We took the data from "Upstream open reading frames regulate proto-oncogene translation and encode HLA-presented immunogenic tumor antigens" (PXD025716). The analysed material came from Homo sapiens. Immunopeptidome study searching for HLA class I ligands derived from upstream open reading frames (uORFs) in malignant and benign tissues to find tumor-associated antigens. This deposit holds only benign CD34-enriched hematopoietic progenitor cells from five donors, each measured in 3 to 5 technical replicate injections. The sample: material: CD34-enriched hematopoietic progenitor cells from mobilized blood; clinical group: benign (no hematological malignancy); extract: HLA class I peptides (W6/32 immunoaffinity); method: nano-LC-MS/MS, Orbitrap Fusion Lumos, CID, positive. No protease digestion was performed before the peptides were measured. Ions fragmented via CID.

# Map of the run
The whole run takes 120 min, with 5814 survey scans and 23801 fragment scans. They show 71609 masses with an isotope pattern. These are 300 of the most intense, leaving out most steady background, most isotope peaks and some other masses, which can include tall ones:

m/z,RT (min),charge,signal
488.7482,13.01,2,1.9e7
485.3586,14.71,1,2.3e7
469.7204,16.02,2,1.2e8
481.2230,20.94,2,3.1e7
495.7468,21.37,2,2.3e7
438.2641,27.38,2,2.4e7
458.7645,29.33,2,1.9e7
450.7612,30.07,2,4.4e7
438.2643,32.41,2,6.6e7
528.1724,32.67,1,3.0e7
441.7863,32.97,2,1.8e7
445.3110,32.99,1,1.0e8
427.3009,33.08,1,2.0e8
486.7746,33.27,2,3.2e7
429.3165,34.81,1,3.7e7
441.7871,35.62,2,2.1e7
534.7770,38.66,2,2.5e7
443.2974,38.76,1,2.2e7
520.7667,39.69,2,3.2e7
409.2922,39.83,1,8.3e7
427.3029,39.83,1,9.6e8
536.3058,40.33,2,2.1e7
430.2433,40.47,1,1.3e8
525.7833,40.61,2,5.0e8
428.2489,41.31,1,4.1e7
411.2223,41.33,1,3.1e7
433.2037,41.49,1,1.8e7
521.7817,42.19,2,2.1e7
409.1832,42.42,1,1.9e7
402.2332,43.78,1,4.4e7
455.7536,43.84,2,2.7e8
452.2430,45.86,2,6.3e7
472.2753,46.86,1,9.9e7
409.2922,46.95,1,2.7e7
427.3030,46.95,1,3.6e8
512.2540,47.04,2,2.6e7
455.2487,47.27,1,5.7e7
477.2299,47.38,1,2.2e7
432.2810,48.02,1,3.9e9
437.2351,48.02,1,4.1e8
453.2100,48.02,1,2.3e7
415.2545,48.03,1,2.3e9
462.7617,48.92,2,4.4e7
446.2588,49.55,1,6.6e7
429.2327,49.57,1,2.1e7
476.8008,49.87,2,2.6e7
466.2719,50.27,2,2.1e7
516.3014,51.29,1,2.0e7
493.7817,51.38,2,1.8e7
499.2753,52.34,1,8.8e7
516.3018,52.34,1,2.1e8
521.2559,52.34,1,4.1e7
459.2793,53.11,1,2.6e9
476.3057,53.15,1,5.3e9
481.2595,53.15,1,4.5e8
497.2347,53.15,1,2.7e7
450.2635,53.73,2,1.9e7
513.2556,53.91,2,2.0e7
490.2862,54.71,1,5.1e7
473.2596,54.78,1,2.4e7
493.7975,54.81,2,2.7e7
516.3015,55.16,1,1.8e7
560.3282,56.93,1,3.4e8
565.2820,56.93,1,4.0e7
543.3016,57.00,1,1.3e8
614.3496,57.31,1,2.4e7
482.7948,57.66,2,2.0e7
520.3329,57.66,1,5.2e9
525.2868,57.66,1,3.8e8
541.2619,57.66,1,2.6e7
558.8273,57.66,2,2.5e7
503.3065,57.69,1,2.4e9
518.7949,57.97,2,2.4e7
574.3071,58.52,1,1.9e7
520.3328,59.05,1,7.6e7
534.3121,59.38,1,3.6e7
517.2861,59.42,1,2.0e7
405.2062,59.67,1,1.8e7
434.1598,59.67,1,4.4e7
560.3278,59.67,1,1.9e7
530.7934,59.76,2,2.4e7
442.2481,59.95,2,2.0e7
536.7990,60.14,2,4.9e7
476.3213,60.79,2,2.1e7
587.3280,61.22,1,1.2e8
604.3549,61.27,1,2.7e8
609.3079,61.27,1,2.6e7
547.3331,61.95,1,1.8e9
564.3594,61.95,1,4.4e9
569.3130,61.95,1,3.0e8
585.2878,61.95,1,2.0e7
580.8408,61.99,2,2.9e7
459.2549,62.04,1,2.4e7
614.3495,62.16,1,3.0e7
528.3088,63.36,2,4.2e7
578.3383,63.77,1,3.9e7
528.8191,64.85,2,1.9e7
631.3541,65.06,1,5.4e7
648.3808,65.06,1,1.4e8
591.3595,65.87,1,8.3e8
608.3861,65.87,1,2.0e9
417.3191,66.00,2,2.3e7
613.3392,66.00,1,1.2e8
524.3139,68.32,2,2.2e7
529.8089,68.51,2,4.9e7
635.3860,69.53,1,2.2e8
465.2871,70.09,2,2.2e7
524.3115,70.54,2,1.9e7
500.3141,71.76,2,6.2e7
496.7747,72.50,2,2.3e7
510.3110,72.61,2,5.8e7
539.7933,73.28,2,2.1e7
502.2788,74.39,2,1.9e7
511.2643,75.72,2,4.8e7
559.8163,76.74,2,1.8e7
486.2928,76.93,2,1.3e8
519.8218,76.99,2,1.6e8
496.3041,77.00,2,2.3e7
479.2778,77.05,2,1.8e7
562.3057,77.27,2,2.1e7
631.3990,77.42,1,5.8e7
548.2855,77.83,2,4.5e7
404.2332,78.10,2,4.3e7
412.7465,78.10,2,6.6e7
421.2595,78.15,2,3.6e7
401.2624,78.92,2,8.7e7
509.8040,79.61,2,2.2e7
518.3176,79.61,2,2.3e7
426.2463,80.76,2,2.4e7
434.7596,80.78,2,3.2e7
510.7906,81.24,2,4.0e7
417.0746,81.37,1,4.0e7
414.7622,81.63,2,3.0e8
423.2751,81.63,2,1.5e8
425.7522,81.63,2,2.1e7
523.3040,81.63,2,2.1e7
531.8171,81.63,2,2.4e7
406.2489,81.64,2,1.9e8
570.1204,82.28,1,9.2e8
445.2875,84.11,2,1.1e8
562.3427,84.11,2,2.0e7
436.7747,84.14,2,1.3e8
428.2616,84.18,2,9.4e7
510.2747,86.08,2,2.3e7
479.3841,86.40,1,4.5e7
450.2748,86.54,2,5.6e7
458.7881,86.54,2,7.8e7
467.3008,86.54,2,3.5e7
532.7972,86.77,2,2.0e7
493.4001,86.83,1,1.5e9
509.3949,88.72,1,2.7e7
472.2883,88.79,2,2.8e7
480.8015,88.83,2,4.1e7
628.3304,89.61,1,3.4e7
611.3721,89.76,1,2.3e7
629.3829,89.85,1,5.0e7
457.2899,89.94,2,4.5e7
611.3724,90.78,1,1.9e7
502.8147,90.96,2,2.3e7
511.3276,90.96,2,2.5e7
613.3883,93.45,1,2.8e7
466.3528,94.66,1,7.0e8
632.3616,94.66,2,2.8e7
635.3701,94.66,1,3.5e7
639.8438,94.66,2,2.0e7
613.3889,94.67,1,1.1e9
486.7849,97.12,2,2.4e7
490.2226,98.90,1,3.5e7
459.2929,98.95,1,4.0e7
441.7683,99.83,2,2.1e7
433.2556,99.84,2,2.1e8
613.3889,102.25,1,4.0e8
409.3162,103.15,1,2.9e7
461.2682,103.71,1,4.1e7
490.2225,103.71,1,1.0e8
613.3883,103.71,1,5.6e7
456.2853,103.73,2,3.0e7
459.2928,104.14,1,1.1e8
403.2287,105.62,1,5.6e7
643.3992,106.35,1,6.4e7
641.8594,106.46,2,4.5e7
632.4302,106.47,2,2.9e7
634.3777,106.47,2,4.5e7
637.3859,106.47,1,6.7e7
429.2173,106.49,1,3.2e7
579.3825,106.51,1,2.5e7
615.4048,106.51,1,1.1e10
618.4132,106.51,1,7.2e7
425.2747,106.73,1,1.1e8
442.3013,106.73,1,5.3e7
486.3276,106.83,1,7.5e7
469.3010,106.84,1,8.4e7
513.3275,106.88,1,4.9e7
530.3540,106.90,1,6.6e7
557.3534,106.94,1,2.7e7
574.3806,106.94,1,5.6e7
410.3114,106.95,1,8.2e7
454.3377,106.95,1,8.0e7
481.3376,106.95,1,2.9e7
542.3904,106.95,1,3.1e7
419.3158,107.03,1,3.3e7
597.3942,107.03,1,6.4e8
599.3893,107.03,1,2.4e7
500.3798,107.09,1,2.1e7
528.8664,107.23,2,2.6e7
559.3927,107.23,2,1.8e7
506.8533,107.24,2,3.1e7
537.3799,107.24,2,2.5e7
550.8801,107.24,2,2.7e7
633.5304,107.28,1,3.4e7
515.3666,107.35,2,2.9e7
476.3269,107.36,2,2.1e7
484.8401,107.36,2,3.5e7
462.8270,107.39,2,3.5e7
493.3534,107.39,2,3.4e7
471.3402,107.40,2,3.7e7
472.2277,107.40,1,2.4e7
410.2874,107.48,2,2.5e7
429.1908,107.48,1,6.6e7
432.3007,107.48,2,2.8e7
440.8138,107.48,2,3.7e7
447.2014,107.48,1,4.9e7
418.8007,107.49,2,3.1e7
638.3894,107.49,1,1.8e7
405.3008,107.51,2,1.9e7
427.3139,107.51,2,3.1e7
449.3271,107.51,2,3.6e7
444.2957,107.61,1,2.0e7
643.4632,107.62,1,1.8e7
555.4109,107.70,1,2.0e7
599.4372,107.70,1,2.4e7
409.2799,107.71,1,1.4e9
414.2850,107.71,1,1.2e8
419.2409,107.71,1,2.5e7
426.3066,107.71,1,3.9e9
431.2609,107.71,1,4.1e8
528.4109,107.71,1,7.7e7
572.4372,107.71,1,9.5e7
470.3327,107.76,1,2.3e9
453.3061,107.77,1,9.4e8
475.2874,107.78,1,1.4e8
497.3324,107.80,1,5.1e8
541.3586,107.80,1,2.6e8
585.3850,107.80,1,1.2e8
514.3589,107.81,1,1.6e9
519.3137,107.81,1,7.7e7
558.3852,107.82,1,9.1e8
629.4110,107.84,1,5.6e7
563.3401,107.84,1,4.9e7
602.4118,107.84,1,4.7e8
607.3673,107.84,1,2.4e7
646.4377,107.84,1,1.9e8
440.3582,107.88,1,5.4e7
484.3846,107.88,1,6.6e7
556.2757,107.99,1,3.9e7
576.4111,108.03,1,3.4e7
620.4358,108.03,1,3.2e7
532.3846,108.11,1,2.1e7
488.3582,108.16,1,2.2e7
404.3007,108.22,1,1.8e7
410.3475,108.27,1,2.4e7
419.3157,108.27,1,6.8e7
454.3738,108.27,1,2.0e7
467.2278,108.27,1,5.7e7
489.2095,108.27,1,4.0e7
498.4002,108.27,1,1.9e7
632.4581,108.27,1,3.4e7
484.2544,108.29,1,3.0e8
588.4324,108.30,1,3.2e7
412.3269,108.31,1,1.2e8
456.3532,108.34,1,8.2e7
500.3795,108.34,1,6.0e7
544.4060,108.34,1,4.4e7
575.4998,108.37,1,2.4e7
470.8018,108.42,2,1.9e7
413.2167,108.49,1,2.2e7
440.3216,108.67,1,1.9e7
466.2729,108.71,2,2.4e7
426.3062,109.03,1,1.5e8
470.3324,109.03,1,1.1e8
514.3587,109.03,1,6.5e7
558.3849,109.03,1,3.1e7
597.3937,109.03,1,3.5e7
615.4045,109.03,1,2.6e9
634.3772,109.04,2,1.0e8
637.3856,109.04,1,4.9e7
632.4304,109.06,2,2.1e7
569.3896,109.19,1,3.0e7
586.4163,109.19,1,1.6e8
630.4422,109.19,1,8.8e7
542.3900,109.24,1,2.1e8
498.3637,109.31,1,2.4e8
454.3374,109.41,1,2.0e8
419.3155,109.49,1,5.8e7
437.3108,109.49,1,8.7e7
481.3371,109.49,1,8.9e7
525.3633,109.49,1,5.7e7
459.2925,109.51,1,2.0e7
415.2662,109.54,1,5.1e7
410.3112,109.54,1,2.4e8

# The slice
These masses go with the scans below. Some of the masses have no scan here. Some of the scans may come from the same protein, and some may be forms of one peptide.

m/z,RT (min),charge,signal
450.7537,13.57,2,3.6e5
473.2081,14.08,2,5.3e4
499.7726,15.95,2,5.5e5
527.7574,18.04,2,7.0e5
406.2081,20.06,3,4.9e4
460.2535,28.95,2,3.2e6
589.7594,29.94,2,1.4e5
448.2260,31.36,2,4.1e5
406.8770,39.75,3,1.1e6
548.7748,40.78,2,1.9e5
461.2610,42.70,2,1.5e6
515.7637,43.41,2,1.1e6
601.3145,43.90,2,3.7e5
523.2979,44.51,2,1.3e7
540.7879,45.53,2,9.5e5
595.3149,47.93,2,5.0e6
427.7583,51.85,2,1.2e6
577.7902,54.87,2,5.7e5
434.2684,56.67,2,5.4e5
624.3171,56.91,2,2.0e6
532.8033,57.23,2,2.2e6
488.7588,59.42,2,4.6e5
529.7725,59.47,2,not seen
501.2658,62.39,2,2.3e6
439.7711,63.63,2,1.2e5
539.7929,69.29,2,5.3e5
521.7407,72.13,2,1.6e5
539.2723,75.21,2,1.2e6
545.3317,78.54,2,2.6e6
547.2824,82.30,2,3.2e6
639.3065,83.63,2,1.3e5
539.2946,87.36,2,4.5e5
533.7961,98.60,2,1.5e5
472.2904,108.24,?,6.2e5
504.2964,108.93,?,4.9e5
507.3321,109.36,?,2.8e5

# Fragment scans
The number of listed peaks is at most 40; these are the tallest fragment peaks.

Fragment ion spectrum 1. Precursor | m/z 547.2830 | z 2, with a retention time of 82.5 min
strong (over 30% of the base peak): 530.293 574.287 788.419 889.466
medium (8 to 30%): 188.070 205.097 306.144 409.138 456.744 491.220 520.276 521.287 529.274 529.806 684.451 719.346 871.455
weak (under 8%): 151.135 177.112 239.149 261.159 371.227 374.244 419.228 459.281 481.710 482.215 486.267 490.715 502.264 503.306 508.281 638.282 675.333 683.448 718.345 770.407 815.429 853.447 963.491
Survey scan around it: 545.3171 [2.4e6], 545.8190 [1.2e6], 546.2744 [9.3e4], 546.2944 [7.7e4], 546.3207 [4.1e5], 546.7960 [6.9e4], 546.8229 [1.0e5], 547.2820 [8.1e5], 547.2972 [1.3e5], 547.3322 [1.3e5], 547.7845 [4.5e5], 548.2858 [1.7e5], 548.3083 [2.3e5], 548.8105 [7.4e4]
Shortlist:
1) YPAEITLTW [0.98]
Source protein: HLA class I histocompatibility antigen, alpha chain E (HLA-E, P13747) (or a close relative)
What each peak is: 205.097 (y1 +W) | 306.144 (y2 +T) | 419.228 (y3 +L) | 520.276 (y4 +T) | 574.287 (b5) | 675.333 (b6 +T) | 788.419 (b7 +L) | 889.466 (b8 +T) | 502.264 (y4-18) | 815.429 (y7-18) | 770.407 (b7-18) | 871.455 (b8-18)

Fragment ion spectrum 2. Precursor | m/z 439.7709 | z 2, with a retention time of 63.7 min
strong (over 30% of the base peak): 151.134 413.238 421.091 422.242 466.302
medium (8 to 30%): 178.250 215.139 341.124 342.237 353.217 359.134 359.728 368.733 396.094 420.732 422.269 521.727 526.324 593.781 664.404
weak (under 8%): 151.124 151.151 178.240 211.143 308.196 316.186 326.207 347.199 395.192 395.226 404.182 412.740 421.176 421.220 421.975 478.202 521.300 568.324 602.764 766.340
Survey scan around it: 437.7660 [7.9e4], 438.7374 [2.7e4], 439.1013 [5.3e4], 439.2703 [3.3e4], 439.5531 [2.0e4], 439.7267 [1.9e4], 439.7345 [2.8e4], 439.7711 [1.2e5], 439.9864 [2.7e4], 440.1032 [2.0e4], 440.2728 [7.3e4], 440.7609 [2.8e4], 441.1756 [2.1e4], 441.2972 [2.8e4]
Shortlist:
1) AAPIIPTPV [0.99]
Source protein: Dynactin subunit 1 (DCTN1, Q14203)
What each peak is: 215.139 (y2 +PV) | 316.186 (y3 +T) | 413.238 (y4 +P) | 526.324 (y5 +I) | 353.217 (b4) | 466.302 (b5 +I) | 664.404 (b7 +PT) | 395.226 (y4-18)

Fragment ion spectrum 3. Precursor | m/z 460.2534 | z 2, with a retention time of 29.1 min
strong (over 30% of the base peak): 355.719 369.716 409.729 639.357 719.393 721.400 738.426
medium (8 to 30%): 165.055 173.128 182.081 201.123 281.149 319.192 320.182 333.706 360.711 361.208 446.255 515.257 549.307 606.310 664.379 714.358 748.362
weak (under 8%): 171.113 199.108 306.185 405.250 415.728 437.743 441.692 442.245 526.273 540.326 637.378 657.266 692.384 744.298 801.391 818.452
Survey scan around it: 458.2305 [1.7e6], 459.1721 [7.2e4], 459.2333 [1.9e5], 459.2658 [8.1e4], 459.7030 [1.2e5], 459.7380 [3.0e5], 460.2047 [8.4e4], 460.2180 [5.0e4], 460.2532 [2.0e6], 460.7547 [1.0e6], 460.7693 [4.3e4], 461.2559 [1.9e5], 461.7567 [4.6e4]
Shortlist:
1) TPGNRIVY [0.99]
Source protein: Large ribosomal subunit protein eL34 (RPL34, P49207)
What each peak is: 182.081 (y1 +Y) | 281.149 (y2 +V) | 664.379 (y5 +NRI) | 721.400 (y6 +G) | 361.208 (y6^2) | 818.452 (y7 +P) | 409.729 (y7^2) | 199.108 (b2 +TP) | 526.273 (b5 +GNR) | 639.357 (b6 +I) | 320.182 (b6^2) | 738.426 (b7 +V) | 369.716 (b7^2) | 360.711 (b7-18^2) | 171.113 (a2) | 637.378 (int PGNRIV)

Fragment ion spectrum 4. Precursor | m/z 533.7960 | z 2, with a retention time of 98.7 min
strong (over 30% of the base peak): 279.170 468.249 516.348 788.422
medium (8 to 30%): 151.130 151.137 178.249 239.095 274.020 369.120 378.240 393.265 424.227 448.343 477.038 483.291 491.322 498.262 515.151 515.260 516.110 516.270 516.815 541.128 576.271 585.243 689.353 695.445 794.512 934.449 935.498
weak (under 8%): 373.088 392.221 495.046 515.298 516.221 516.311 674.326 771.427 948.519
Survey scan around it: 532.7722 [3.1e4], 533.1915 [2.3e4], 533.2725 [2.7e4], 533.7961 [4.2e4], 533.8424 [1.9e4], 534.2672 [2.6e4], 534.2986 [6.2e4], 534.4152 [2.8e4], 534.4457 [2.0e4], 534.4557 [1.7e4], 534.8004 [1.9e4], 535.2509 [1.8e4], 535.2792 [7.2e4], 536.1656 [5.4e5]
Shortlist:
1) LM(+15.99)TDVLVFL [0.99]
Source protein: Rho guanine nucleotide exchange factor 2 (ARHGEF2, Q92974)
What each peak is: 279.170 (y2 +FL) | 378.240 (y3 +V) | 491.322 (y4 +L) | 576.271 (b5) | 689.353 (b6 +L) | 788.422 (b7 +V) | 935.498 (b8 +F)

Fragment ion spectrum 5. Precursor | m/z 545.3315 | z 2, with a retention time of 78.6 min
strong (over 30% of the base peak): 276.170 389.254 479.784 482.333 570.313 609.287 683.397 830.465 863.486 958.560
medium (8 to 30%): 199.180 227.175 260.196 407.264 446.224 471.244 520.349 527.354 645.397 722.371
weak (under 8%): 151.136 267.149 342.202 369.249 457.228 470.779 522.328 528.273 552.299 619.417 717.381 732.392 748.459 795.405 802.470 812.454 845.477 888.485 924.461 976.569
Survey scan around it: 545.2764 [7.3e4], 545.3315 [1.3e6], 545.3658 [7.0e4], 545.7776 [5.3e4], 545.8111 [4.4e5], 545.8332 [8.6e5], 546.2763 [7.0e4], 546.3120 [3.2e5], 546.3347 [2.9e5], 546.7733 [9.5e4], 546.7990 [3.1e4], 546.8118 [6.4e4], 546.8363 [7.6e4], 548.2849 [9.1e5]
Shortlist:
1) ILDEVIFKL [0.99]
Source protein: IQ calmodulin-binding motif-containing protein 1 (IQCB1, Q15051)
What each peak is: 260.196 (y2 +KL) | 407.264 (y3 +F) | 520.349 (y4 +I) | 619.417 (y5 +V) | 748.459 (y6 +E) | 863.486 (y7 +D) | 976.569 (y8 +L) | 227.175 (b2 +IL) | 342.202 (b3 +D) | 471.244 (b4 +E) | 570.313 (b5 +V) | 683.397 (b6 +I) | 830.465 (b7 +F) | 958.560 (b8 +K) | 479.784 (b8^2) | 389.254 (y3-18) | 845.477 (y7-18) | 552.299 (b5-18) | 812.454 (b7-18) | 470.779 (b8-18^2) | 199.180 (a2) | 802.470 (a7) | 276.170 (int FK) | 457.228 (int LDEV)

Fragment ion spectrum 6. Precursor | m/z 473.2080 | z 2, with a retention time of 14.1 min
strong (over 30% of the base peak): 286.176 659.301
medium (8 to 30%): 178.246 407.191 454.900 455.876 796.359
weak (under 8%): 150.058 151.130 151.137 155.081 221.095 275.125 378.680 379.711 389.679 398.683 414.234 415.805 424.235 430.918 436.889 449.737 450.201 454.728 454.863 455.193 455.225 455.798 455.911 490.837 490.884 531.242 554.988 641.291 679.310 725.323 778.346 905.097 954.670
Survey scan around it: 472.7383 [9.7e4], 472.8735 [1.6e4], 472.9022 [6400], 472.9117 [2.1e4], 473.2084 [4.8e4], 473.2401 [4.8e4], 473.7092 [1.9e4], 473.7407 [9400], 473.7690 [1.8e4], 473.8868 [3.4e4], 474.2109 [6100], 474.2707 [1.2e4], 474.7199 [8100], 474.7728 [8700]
Shortlist:
1) EHTQAGTAM [0.90]
Source protein: Polycomb group protein ASXL1 (ASXL1, Q8IXJ9)
What each peak is: 150.058 (y1 +M) | 221.095 (y2 +A) | 450.201 (y5 +AGT) | 679.310 (y7 +TQ) | 725.323 (b7) | 796.359 (b8 +A) | 398.683 (b8^2) | 275.125 (b5-18^2) | 778.346 (b8-18) | 389.679 (b8-18^2)

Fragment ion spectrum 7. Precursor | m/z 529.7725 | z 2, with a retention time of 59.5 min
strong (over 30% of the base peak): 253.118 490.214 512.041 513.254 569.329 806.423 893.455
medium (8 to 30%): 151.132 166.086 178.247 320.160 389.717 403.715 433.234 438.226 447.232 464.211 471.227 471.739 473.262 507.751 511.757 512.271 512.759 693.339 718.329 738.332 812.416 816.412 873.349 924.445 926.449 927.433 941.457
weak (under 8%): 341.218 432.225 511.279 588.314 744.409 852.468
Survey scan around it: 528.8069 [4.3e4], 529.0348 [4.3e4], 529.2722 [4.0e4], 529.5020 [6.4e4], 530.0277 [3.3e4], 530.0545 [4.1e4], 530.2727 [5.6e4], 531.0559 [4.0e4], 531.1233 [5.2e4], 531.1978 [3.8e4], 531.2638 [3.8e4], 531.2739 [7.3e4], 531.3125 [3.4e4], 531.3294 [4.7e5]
Shortlist:
1) NLIEVNEEV [0.90]
2) LERM(+15.99)FLSF [0.05]
Different peptides fit this precursor.
Source protein: Vacuolar fusion protein CCZ1 homolog (CCZ1, P86791)
What each peak is (first sequence): 490.214 (y4) | 718.329 (y6 +EV) | 341.218 (b3 +NLI) | 569.329 (b5 +EV) | 812.416 (b7 +NE) | 941.457 (b8 +E)

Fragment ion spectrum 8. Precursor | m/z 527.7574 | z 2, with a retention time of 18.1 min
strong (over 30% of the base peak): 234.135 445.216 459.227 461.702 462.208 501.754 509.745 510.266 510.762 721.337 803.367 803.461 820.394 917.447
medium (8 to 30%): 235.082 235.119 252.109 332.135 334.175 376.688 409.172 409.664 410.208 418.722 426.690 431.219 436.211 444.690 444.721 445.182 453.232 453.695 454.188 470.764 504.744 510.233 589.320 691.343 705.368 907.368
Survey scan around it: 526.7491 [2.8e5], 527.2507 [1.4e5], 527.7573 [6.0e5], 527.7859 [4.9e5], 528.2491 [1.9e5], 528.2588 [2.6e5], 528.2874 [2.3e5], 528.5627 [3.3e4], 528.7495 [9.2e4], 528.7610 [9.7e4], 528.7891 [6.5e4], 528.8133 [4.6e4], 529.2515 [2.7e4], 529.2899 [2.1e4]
Shortlist:
1) HPDRSQPAF [0.99]
Source protein: Cyclic AMP-dependent transcription factor ATF-6 beta (ATF6B, Q99941)
What each peak is: 334.175 (y3 +PAF) | 705.368 (y6 +RSQ) | 820.394 (y7 +D) | 917.447 (y8 +P) | 459.227 (y8^2) | 235.119 (b2 +HP) | 721.337 (b6) | 445.216 (b8^2 +PA) | 803.367 (y7-17) | 332.135 (b3-18) | 436.211 (b8-18^2)

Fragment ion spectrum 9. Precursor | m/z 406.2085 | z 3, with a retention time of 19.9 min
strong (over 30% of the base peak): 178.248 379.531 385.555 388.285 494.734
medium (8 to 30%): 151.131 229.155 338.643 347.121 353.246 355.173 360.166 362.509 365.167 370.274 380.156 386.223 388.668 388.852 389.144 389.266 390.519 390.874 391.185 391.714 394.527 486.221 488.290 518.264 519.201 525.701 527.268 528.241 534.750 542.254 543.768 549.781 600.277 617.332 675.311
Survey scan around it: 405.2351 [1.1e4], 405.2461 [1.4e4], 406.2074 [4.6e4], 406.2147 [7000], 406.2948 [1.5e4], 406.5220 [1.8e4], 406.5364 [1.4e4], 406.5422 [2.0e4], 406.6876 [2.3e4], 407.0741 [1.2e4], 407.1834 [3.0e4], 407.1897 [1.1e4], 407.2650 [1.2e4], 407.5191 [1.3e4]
Shortlist:
1) SRQNNEKMPL [0.90]
Source protein: Beta/gamma crystallin domain-containing protein 1 (CRYBG1, Q9Y4K1)
What each peak is: 229.155 (y2 +PL) | 488.290 (y4 +KM) | 617.332 (y5 +E) | 365.167 (b6^2) | 494.734 (b8^2 +KM) | 355.173 (b3-17) | 486.221 (b8-17^2) | 534.750 (b9-17^2)

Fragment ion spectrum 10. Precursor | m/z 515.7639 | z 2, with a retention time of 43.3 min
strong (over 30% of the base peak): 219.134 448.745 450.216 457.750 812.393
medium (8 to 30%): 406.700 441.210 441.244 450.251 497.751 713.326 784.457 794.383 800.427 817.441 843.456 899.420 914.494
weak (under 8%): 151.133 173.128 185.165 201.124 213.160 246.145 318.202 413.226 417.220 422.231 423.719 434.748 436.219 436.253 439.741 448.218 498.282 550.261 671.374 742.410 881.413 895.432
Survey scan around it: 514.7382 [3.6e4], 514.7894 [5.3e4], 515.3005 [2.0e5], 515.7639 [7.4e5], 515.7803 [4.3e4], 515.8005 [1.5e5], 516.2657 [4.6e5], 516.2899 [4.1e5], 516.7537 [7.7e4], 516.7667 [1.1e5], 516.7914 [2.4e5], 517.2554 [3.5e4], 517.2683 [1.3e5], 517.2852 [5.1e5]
Shortlist:
1) VHSPEYVSL [0.99]
Source protein: Polyamine deacetylase HDAC10 (HDAC10, Q969S8)
What each peak is: 219.134 (y2 +SL) | 318.202 (y3 +V) | 550.261 (b5) | 713.326 (b6 +Y) | 812.393 (b7 +V) | 406.700 (b7^2) | 899.420 (b8 +S) | 450.216 (b8^2) | 201.124 (y2-18) | 881.413 (b8-18) | 441.210 (b8-18^2)

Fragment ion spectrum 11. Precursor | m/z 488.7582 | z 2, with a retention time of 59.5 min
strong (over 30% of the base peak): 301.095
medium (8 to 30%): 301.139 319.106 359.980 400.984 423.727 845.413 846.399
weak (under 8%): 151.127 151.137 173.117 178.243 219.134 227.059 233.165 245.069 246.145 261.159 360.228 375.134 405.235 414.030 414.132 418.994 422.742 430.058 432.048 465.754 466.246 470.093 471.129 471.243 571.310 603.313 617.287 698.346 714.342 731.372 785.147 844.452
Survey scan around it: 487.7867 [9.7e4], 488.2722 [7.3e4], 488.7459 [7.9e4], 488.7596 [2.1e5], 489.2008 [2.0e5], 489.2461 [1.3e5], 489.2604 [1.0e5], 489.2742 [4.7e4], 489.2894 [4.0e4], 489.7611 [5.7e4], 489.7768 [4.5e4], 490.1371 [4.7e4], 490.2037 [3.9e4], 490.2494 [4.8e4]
Shortlist:
1) FLVENGANI [0.90]
Source protein: Protein phosphatase 1 regulatory subunit 12A (PPP1R12A, O14974)
What each peak is: 246.145 (y2 +NI) | 617.287 (y6) | 261.159 (b2 +FL) | 360.228 (b3 +V) | 603.313 (b5 +EN) | 731.372 (b7 +GA) | 845.413 (b8 +N) | 698.346 (y7-18) | 714.342 (b7-17) | 233.165 (a2)

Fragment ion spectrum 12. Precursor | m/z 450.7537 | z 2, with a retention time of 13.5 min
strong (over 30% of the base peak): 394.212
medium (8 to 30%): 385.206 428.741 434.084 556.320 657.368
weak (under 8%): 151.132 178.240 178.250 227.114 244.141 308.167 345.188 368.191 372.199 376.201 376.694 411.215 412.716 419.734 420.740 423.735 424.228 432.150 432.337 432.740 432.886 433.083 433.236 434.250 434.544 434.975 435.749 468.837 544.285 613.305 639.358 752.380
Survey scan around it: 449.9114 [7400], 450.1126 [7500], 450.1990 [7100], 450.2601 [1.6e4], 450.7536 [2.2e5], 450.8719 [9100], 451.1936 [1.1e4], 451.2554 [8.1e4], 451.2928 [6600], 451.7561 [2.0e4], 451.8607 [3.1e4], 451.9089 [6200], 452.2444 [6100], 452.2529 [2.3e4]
Shortlist:
1) SRTPGNRI [0.99]
Source protein: Large ribosomal subunit protein eL34 (RPL34, P49207)
What each peak is: 556.320 (y5) | 657.368 (y6 +T) | 244.141 (b2 +SR) | 345.188 (b3 +T) | 613.305 (b6 +PGN) | 385.206 (b7^2 +R) | 639.358 (y6-18) | 227.114 (b2-17) | 424.228 (b4-18) | 752.380 (b7-17) | 376.201 (b7-18^2) | 376.694 (b7-17^2)

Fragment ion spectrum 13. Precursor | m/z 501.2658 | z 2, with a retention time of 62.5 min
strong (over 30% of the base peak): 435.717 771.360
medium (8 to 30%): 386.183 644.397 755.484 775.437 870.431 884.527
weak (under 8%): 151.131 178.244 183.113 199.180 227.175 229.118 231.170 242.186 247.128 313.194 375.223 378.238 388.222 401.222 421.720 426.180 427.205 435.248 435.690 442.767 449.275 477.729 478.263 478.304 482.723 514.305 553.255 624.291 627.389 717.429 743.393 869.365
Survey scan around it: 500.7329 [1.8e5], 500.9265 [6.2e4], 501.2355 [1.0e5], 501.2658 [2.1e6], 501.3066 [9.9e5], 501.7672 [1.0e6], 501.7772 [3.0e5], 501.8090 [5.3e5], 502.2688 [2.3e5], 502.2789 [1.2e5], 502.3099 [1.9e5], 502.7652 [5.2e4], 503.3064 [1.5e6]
Shortlist:
1) NHMAVAFVL [0.99]
Source protein: Cytochrome c oxidase subunit 6C (COX6C, P09669)
What each peak is: 231.170 (y2 +VL) | 378.238 (y3 +F) | 449.275 (y4 +A) | 553.255 (b5) | 624.291 (b6 +A) | 771.360 (b7 +F) | 386.183 (b7^2) | 870.431 (b8 +V) | 435.717 (b8^2) | 427.205 (b8-17^2)

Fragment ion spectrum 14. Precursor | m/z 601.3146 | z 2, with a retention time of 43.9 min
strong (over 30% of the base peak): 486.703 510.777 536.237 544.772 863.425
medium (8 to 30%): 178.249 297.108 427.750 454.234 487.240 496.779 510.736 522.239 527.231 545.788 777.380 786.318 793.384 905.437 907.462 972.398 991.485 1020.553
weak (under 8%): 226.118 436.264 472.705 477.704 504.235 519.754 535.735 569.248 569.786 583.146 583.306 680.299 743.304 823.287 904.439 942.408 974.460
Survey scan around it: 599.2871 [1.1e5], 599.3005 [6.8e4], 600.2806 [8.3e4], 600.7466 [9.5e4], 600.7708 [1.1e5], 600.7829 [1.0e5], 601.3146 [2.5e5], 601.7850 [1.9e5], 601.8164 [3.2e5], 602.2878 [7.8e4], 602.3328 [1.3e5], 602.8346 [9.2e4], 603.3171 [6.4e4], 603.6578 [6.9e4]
Shortlist:
1) LPQPERDAIY [0.99]
Source protein: DNA-binding protein SATB1 (SATB1, Q01826)
What each peak is: 863.425 (y7) | 991.485 (y8 +Q) | 544.772 (y9^2 +P) | 907.462 (b8) | 454.234 (b8^2) | 1020.553 (b9 +I) | 510.777 (b9^2) | 974.460 (y8-17) | 487.240 (y8-18^2)

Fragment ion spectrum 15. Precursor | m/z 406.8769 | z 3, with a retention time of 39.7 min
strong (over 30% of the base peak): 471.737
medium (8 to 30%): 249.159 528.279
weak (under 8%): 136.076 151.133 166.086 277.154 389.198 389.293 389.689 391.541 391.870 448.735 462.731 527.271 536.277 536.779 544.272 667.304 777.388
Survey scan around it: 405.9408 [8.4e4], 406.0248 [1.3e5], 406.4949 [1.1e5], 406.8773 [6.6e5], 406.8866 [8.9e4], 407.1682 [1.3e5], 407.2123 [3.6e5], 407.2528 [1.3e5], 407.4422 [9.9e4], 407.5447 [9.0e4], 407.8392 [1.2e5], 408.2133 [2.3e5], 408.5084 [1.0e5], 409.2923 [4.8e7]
Shortlist:
1) YIFKERESF [0.99]
Source protein: Activating signal cointegrator 1 complex subunit 1 (ASCC1, Q8N9N2)
What each peak is: 166.086 (y1 +F) | 667.304 (y5) | 471.737 (y7^2 +FK) | 528.279 (y8^2 +I) | 277.154 (b2 +YI) | 527.271 (b8^2) | 777.388 (y6-18) | 389.198 (y6-18^2) | 389.689 (y6-17^2) | 462.731 (y7-18^2) | 249.159 (a2) | 136.076 (Y immonium)

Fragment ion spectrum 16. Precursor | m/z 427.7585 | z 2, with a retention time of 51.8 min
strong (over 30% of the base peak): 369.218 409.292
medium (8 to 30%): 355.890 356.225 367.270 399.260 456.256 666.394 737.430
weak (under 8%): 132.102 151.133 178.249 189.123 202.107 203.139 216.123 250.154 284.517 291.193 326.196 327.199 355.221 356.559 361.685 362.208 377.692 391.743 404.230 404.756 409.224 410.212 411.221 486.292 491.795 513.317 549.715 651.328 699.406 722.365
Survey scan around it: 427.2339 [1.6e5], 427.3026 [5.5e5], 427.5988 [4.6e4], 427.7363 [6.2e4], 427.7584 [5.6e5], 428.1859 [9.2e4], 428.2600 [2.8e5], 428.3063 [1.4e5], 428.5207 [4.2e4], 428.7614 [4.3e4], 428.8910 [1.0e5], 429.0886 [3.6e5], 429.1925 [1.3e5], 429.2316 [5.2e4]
Shortlist:
1) DRALPLAV [0.40]
2) GERLPLAV [0.25]
3) ADRIPIAV [0.20]
Different peptides fit this precursor.
Source protein: SH3 domain and tetratricopeptide repeat-containing protein 1 (SH3TC1, Q8TE82), if the peptide is right
What each peak is (first sequence): 189.123 (y2 +AV) | 399.260 (y4 +PL) | 456.256 (b4) | 666.394 (b6 +PL) | 737.430 (b7 +A) | 369.218 (b7^2)

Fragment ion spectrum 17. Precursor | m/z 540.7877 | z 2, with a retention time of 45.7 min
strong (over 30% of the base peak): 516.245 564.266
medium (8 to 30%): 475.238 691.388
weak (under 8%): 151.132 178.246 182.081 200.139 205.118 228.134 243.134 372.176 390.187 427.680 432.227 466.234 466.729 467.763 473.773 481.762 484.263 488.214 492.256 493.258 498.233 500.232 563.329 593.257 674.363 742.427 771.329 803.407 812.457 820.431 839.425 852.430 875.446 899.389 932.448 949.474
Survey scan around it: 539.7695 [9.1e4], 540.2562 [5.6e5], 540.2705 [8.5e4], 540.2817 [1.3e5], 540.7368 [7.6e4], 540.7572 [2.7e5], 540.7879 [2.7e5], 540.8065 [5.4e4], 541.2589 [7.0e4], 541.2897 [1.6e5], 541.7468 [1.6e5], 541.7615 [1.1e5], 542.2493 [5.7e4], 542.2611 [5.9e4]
Shortlist:
1) QHALLQEEL [0.99]
Source protein: Rho guanine nucleotide exchange factor 2 (ARHGEF2, Q92974)
What each peak is: 390.187 (y3 +EEL) | 563.329 (b5) | 691.388 (b6 +Q) | 820.431 (b7 +E) | 949.474 (b8 +E) | 475.238 (b8^2) | 243.134 (y2-18) | 372.176 (y3-18) | 500.232 (y4-18) | 674.363 (b6-17) | 803.407 (b7-17) | 932.448 (b8-17) | 466.234 (b8-18^2) | 466.729 (b8-17^2)

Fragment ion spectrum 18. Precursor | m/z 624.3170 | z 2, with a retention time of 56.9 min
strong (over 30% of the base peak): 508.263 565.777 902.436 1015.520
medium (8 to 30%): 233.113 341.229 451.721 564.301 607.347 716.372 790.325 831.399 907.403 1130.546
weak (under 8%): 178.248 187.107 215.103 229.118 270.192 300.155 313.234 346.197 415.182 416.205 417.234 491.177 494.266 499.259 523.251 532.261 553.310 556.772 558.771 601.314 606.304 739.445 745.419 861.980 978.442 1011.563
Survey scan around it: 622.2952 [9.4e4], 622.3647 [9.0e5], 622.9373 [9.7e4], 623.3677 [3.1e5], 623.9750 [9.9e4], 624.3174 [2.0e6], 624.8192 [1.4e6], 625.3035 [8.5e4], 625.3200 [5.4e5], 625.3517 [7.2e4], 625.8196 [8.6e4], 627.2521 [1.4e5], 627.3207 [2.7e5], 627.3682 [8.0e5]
Shortlist:
1) RLAPDYDALDV [0.99]
Source protein: Large ribosomal subunit protein uL23 (RPL23A, P62750)
What each peak is: 233.113 (y2 +DV) | 346.197 (y3 +L) | 417.234 (y4 +A) | 532.261 (y5 +D) | 907.403 (y8 +PDY) | 978.442 (y9 +A) | 270.192 (b2 +RL) | 341.229 (b3 +A) | 553.310 (b5 +PD) | 716.372 (b6 +Y) | 831.399 (b7 +D) | 416.205 (b7^2) | 902.436 (b8 +A) | 451.721 (b8^2) | 1015.520 (b9 +L) | 508.263 (b9^2) | 1130.546 (b10 +D) | 565.777 (b10^2) | 215.103 (y2-18) | 499.259 (b9-18^2) | 556.772 (b10-18^2) | 313.234 (a3) | 229.118 (int LD) | 300.155 (int DAL) | 415.182 (int DALD) | 491.177 (int PDYD)

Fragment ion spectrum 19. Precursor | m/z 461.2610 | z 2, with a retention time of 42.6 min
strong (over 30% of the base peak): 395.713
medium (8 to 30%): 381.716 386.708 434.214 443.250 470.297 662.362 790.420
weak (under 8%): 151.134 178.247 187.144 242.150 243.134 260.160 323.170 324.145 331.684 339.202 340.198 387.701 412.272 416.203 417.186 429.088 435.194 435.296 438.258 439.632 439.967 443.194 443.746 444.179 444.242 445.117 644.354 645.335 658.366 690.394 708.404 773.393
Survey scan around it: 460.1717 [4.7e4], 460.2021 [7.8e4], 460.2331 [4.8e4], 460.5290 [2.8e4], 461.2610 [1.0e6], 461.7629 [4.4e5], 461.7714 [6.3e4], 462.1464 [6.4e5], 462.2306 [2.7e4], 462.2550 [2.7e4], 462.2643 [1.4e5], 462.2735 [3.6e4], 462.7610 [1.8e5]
Shortlist:
1) QHSVPLQL [0.90]
Source protein: Tumor necrosis factor receptor type 1-associated DEATH domain protein (TRADD, Q15628)
What each peak is: 260.160 (y2 +QL) | 470.297 (y4 +PL) | 662.362 (b6) | 331.684 (b6^2) | 790.420 (b7 +Q) | 395.713 (b7^2) | 242.150 (y2-18) | 243.134 (y2-17) | 434.214 (b4-18) | 435.194 (b4-17) | 644.354 (b6-18) | 645.335 (b6-17) | 323.170 (b6-17^2) | 773.393 (b7-17) | 386.708 (b7-18^2) | 339.202 (int PLQ)

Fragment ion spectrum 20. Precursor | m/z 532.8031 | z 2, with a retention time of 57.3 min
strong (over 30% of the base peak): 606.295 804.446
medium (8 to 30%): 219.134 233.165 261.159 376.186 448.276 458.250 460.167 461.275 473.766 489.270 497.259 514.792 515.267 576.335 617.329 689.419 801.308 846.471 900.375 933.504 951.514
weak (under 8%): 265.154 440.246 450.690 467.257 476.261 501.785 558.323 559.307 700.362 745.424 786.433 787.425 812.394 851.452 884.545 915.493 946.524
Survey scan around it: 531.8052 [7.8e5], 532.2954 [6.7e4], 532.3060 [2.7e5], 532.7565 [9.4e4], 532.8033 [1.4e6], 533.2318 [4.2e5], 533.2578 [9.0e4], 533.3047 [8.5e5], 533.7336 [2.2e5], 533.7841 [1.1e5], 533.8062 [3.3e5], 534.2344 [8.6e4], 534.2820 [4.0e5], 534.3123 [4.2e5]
Shortlist:
1) IFDLQKTSL [0.99]
Source protein: Multiple C2 and transmembrane domain-containing protein 2 (MCTP2, Q6DN12)
What each peak is: 219.134 (y2 +SL) | 448.276 (y4 +KT) | 576.335 (y5 +Q) | 689.419 (y6 +L) | 804.446 (y7 +D) | 951.514 (y8 +F) | 476.261 (y8^2) | 261.159 (b2 +IF) | 376.186 (b3 +D) | 489.270 (b4 +L) | 617.329 (b5 +Q) | 745.424 (b6 +K) | 846.471 (b7 +T) | 933.504 (b8 +S) | 467.257 (b8^2) | 558.323 (y5-18) | 559.307 (y5-17) | 786.433 (y7-18) | 787.425 (y7-17) | 915.493 (b8-18) | 458.250 (b8-18^2) | 233.165 (a2) | 461.275 (a4)

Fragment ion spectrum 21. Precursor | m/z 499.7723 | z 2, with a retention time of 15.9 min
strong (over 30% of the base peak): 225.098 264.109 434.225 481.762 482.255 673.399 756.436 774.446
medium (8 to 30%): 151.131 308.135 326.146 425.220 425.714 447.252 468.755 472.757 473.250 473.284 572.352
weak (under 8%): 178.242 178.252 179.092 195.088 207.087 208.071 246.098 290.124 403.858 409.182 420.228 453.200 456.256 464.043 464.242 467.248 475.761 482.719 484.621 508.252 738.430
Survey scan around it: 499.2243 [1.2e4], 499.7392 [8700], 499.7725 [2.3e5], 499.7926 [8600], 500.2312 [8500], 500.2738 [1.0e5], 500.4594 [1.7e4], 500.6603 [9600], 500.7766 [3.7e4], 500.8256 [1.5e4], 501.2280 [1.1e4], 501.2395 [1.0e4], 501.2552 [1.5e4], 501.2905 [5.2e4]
Shortlist:
1) SHTTVRNAL [0.99]
Source protein: DNA-binding protein SATB1 (SATB1, Q01826)
What each peak is: 473.284 (y4) | 572.352 (y5 +V) | 673.399 (y6 +T) | 774.446 (y7 +T) | 456.256 (y8^2 +H) | 225.098 (b2 +SH) | 326.146 (b3 +T) | 434.225 (b8^2) | 756.436 (y7-18) | 447.252 (y8-18^2) | 207.087 (b2-18) | 308.135 (b3-18) | 409.182 (b4-18) | 508.252 (b5-18) | 425.220 (b8-18^2) | 425.714 (b8-17^2)

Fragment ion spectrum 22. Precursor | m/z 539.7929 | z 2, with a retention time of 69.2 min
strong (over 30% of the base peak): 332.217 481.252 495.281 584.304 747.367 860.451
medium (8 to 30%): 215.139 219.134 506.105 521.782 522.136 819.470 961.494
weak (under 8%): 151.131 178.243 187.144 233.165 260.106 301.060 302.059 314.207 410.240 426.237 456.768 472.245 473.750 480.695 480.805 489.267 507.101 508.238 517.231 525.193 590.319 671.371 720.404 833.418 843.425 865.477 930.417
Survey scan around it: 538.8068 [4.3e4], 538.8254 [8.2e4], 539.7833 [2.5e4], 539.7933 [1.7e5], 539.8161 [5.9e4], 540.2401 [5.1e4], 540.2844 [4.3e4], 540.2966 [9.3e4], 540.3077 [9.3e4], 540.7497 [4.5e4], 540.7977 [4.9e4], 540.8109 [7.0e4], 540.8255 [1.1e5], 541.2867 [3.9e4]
Shortlist:
1) LQNDLYITV [0.99]
Source protein: Muskelin (MKLN1, Q9UL63)
What each peak is: 219.134 (y2 +TV) | 332.217 (y3 +I) | 495.281 (y4 +Y) | 584.304 (b5) | 747.367 (b6 +Y) | 860.451 (b7 +I) | 961.494 (b8 +T) | 314.207 (y3-18) | 843.425 (b7-17) | 187.144 (int IT-28) | 215.139 (int IT)

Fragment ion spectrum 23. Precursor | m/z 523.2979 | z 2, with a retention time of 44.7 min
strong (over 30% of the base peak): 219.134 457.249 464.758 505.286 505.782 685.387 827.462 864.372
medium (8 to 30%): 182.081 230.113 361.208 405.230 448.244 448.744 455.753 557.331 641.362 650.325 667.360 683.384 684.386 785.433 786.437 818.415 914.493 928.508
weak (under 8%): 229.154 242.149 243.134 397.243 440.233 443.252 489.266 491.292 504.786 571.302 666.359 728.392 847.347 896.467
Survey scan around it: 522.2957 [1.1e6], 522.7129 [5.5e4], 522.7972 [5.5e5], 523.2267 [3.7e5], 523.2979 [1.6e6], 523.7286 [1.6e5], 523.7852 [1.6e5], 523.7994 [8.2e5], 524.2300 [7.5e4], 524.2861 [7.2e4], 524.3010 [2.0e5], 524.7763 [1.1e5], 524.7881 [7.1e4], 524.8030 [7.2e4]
Shortlist:
1) KLSDLQTQL [0.95]
Source protein: DNA-directed RNA polymerase II subunit RPB3 (POLR2C, P19387)
What each peak is: 361.208 (y3 +TQL) | 489.266 (y4 +Q) | 557.331 (b5) | 685.387 (b6 +Q) | 786.437 (b7 +T) | 914.493 (b8 +Q) | 242.149 (y2-18) | 243.134 (y2-17) | 448.744 (b8-18^2)

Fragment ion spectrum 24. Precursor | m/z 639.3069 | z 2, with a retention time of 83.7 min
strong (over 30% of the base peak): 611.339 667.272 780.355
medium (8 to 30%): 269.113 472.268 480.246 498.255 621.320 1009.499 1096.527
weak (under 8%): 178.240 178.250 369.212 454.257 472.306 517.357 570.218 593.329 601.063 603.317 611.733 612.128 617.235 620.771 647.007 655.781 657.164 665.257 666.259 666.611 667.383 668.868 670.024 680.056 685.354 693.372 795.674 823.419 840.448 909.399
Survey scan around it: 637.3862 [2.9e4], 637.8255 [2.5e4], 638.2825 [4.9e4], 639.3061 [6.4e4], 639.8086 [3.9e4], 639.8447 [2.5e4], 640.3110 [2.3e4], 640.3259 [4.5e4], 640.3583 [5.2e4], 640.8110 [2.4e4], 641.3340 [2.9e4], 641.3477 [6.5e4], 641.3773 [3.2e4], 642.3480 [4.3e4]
Shortlist:
1) GPLTELPDWSY [0.99]
Source protein: Large ribosomal subunit protein mL52 (MRPL52, Q86TS9)
What each peak is: 269.113 (y2 +SY) | 570.218 (y4 +DW) | 667.272 (y5 +P) | 780.355 (y6 +L) | 909.399 (y7 +E) | 369.212 (b4) | 498.255 (b5 +E) | 611.339 (b6 +L) | 823.419 (b8 +PD) | 1009.499 (b9 +W) | 1096.527 (b10 +S) | 480.246 (b5-18) | 593.329 (b6-18)

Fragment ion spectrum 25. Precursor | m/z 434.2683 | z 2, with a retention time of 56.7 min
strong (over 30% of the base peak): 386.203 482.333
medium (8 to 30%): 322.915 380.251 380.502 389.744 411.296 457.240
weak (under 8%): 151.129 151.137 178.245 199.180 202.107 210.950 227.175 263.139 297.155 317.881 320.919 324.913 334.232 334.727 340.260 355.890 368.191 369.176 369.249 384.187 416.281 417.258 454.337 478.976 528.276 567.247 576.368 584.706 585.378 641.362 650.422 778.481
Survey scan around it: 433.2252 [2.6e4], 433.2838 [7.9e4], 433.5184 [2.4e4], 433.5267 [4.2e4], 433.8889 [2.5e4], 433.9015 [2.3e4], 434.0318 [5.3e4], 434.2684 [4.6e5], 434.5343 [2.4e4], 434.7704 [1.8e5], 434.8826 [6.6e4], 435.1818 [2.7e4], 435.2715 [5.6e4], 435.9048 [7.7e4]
Shortlist:
1) LLLAAPAQA [0.99]
Source protein: Ganglioside GM2 activator (GM2A, P17900)
What each peak is: 386.203 (y4) | 457.240 (y5 +A) | 528.276 (y6 +A) | 641.362 (y7 +L) | 227.175 (b2 +LL) | 340.260 (b3 +L) | 411.296 (b4 +A) | 482.333 (b5 +A) | 650.422 (b7 +PA) | 778.481 (b8 +Q) | 368.191 (y4-18) | 369.176 (y4-17) | 199.180 (a2) | 454.337 (a5) | 297.155 (int PAQ) | 369.249 (int LLAA)

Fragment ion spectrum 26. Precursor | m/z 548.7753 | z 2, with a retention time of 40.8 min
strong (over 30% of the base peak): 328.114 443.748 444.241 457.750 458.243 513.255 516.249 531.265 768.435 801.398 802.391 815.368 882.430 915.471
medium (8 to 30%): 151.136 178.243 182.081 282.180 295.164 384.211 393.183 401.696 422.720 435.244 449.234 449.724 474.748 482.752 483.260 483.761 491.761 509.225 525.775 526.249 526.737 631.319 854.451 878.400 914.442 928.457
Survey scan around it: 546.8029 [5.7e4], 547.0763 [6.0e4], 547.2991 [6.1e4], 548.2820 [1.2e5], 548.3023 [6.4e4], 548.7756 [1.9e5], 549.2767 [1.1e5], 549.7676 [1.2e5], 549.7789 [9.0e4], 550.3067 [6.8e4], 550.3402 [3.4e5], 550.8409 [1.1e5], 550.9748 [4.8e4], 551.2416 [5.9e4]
Shortlist:
1) APIPHDGNLY [0.99]
Source protein: Syntenin-1 (SDCBP, O00560)
What each peak is: 182.081 (y1 +Y) | 295.164 (y2 +L) | 815.368 (y7) | 928.457 (y8 +I) | 513.255 (y9^2 +P) | 282.180 (b3 +API) | 631.319 (b6 +PHD) | 802.391 (b8 +GN) | 401.696 (b8^2) | 915.471 (b9 +L) | 458.243 (b9^2) | 393.183 (b8-17^2) | 449.234 (b9-18^2) | 449.724 (b9-17^2)

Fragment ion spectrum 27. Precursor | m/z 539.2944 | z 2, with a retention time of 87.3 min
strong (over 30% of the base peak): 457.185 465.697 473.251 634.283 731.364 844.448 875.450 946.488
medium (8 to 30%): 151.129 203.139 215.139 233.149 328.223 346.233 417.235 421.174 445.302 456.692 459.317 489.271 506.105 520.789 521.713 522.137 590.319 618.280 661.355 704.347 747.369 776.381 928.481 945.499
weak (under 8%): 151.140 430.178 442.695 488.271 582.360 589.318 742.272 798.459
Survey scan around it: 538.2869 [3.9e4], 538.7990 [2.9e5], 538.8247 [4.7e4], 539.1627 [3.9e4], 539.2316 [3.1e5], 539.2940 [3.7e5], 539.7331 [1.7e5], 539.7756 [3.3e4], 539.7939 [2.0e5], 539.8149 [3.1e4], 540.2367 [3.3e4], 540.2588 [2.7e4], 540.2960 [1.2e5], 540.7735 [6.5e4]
Shortlist:
1) FLLDTADVAL [0.99]
Source protein: Pleckstrin homology domain-containing family M member 2 (PLEKHM2, Q8IWE5)
What each peak is: 203.139 (y2 +AL) | 417.235 (y4 +DV) | 488.271 (y5 +A) | 589.318 (y6 +T) | 704.347 (y7 +D) | 489.271 (b4) | 590.319 (b5 +T) | 661.355 (b6 +A) | 776.381 (b7 +D) | 875.450 (b8 +V) | 946.488 (b9 +A) | 928.481 (b9-18)
Probably co-isolated: IM(+15.99)EDIILTL, charge 2, m/z 538.80; its peaks: 233.149 (y2) | 346.233 (y3) | 459.317 (y4) | 618.280 (b5) | 731.364 (b6) | 844.448 (b7) | 945.499 (b8)

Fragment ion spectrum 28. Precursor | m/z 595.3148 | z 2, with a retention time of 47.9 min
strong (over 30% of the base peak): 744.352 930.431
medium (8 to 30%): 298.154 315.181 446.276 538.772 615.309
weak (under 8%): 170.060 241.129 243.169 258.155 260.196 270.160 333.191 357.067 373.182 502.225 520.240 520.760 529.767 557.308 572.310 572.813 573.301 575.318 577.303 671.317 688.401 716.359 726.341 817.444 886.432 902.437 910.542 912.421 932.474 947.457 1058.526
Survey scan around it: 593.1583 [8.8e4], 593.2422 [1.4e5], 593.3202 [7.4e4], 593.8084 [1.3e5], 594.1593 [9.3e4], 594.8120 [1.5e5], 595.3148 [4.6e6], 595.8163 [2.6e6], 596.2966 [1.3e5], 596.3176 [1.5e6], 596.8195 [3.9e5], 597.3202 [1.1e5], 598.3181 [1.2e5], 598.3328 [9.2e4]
Shortlist:
1) TRDELEWKL [0.99]
Source protein: Phosducin-like protein 3 (PDCL3, Q9H2J4)
What each peak is: 260.196 (y2 +KL) | 446.276 (y3 +W) | 575.318 (y4 +E) | 688.401 (y5 +L) | 817.444 (y6 +E) | 932.474 (y7 +D) | 258.155 (b2 +TR) | 373.182 (b3 +D) | 502.225 (b4 +E) | 615.309 (b5 +L) | 744.352 (b6 +E) | 930.431 (b7 +W) | 1058.526 (b8 +K) | 529.767 (b8^2) | 243.169 (y2-17) | 557.308 (y4-18) | 241.129 (b2-17) | 726.341 (b6-18) | 912.421 (b7-18) | 520.760 (b8-18^2) | 716.359 (a6) | 902.437 (a7) | 315.181 (int WK)

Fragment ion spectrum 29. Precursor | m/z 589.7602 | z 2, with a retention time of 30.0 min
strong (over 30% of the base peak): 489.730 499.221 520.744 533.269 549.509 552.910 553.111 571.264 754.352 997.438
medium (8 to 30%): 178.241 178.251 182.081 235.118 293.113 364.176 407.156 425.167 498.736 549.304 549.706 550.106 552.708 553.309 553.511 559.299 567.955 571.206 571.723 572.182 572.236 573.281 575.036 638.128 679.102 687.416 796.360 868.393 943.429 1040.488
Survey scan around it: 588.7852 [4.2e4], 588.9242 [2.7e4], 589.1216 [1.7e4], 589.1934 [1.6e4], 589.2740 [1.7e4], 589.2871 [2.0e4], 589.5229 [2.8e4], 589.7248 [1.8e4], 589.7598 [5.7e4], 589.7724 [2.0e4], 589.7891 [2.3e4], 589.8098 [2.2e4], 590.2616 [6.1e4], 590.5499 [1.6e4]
Shortlist:
1) HPQEVYNEY [0.98]
Source protein: Zinc transporter ZIP6 (SLC39A6, Q13433)
What each peak is: 182.081 (y1 +Y) | 425.167 (y3 +NE) | 235.118 (b2 +HP) | 754.352 (b6) | 868.393 (b7 +N) | 997.438 (b8 +E) | 499.221 (b8^2) | 293.113 (y2-18) | 407.156 (y3-18) | 571.206 (y4-17) | 573.281 (b5-18)

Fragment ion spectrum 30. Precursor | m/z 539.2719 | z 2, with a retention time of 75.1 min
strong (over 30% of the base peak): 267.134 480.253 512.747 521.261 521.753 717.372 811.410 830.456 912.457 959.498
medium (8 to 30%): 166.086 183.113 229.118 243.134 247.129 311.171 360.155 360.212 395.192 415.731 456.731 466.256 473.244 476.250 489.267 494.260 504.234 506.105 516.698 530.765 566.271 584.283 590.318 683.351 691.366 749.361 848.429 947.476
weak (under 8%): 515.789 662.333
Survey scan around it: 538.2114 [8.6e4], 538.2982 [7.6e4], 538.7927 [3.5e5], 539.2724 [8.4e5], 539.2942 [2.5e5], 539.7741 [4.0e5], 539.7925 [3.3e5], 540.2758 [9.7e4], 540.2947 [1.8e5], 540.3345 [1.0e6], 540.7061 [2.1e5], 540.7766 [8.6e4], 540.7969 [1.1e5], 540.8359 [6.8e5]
Shortlist:
1) NPVSWVQTF [0.99]
Source protein: Protein diaphanous homolog 1 (DIAPH1, O60610)
What each peak is: 166.086 (y1 +F) | 267.134 (y2 +T) | 395.192 (y3 +Q) | 494.260 (y4 +V) | 311.171 (b3 +NPV) | 584.283 (b5 +SW) | 683.351 (b6 +V) | 811.410 (b7 +Q) | 912.457 (b8 +T) | 476.250 (y4-18) | 662.333 (y5-18) | 749.361 (y6-18) | 848.429 (y7-18) | 566.271 (b5-18)

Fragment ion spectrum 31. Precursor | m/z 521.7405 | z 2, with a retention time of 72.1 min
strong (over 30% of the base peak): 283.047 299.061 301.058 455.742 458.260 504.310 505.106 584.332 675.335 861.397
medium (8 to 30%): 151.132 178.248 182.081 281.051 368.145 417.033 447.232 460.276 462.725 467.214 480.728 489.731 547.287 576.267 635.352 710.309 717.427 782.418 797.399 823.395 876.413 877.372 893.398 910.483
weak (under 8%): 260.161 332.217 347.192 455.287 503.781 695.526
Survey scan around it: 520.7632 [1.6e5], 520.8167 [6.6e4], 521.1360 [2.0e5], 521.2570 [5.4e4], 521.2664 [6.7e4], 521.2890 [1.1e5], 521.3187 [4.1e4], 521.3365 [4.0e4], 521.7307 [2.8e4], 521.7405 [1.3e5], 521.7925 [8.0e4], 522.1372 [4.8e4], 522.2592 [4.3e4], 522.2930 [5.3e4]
Shortlist:
1) EAFLDVGEY [0.90]
Source protein: General transcription factor 3C polypeptide 3 (GTF3C3, Q9Y5Q9)
What each peak is: 182.081 (y1 +Y) | 368.145 (y3 +GE) | 467.214 (y4 +V) | 576.267 (b5) | 675.335 (b6 +V) | 861.397 (b8 +GE)

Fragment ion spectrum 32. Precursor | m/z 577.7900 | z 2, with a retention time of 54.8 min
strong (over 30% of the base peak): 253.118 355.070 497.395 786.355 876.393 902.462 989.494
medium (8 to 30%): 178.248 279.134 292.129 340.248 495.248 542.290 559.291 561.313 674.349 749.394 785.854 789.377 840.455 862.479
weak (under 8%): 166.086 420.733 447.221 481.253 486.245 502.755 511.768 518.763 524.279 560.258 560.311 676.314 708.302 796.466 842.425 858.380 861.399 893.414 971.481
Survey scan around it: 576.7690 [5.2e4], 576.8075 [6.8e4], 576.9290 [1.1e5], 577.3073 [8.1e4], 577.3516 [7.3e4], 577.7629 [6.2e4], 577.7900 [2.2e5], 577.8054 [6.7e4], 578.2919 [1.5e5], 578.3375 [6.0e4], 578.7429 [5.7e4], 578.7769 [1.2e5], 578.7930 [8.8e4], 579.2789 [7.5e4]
Shortlist:
1) KPVEGYDISF [0.90]
Source protein: Actin-related protein 2/3 complex subunit 4 (ARPC4, P59998)
What each peak is: 166.086 (y1 +F) | 253.118 (y2 +S) | 674.349 (b6) | 789.377 (b7 +D) | 902.462 (b8 +I) | 989.494 (b9 +S) | 495.248 (b9^2) | 971.481 (b9-18) | 486.245 (b9-18^2)

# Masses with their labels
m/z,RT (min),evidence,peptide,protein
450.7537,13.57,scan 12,SRTPGNRI,RPL34
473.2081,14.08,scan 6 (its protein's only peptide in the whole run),EHTQAGTAM,ASXL1 (rests on one peptide)
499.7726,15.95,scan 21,SHTTVRNAL,SATB1
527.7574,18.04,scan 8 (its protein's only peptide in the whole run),HPDRSQPAF,ATF6B (rests on one peptide)
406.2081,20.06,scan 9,SRQNNEKMPL,CRYBG1
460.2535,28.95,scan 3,TPGNRIVY,RPL34
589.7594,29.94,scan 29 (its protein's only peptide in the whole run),HPQEVYNEY,SLC39A6 (rests on one peptide)
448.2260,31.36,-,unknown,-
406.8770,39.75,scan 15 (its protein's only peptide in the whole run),YIFKERESF,ASCC1 (rests on one peptide)
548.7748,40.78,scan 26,APIPHDGNLY,SDCBP
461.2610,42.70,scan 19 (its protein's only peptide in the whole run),QHSVPLQL,TRADD (rests on one peptide)
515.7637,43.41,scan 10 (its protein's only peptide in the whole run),VHSPEYVSL,HDAC10 (rests on one peptide)
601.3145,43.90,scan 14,LPQPERDAIY,SATB1
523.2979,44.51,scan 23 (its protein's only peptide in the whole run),KLSDLQTQL,POLR2C (rests on one peptide)
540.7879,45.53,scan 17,QHALLQEEL,ARHGEF2
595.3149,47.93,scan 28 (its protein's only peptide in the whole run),TRDELEWKL,PDCL3 (rests on one peptide)
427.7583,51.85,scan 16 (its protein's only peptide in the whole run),DRALPLAV (only a guess),"SH3TC1, if the peptide is right (rests on one peptide)"
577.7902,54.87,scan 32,KPVEGYDISF,ARPC4
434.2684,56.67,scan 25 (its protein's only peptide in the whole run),LLLAAPAQA,GM2A (rests on one peptide)
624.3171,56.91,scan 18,RLAPDYDALDV,RPL23A
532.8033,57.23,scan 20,IFDLQKTSL,MCTP2
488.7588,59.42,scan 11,FLVENGANI,PPP1R12A
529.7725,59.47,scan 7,NLIEVNEEV,CCZ1
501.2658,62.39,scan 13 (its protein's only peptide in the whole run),NHMAVAFVL,COX6C (rests on one peptide)
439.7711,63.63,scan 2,AAPIIPTPV,DCTN1
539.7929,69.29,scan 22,LQNDLYITV,MKLN1
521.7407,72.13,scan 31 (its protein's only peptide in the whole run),EAFLDVGEY,GTF3C3 (rests on one peptide)
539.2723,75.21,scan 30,NPVSWVQTF,DIAPH1
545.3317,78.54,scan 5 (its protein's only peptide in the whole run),ILDEVIFKL,IQCB1 (rests on one peptide)
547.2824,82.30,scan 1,YPAEITLTW,HLA-E (or a close relative)
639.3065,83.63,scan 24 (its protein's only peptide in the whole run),GPLTELPDWSY,MRPL52 (rests on one peptide)
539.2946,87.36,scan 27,FLLDTADVAL,PLEKHM2
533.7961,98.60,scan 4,LM(+15.99)TDVLVFL,ARHGEF2
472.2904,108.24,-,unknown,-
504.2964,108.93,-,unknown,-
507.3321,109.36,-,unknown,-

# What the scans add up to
- Scans 3 and 12: 2 peptides of Large ribosomal subunit protein eL34 (RPL34, P49207). These scans cover residues 23-32 of its 117 residues.
- Scans 4 and 17: 2 peptides of Rho guanine nucleotide exchange factor 2 (ARHGEF2, Q92974). These scans cover residues 495-503 and 810-818 of its 986 residues.
- Scans 14 and 21: 2 peptides of DNA-binding protein SATB1 (SATB1, Q01826). These scans cover residues 185-193 and 558-567 of its 763 residues.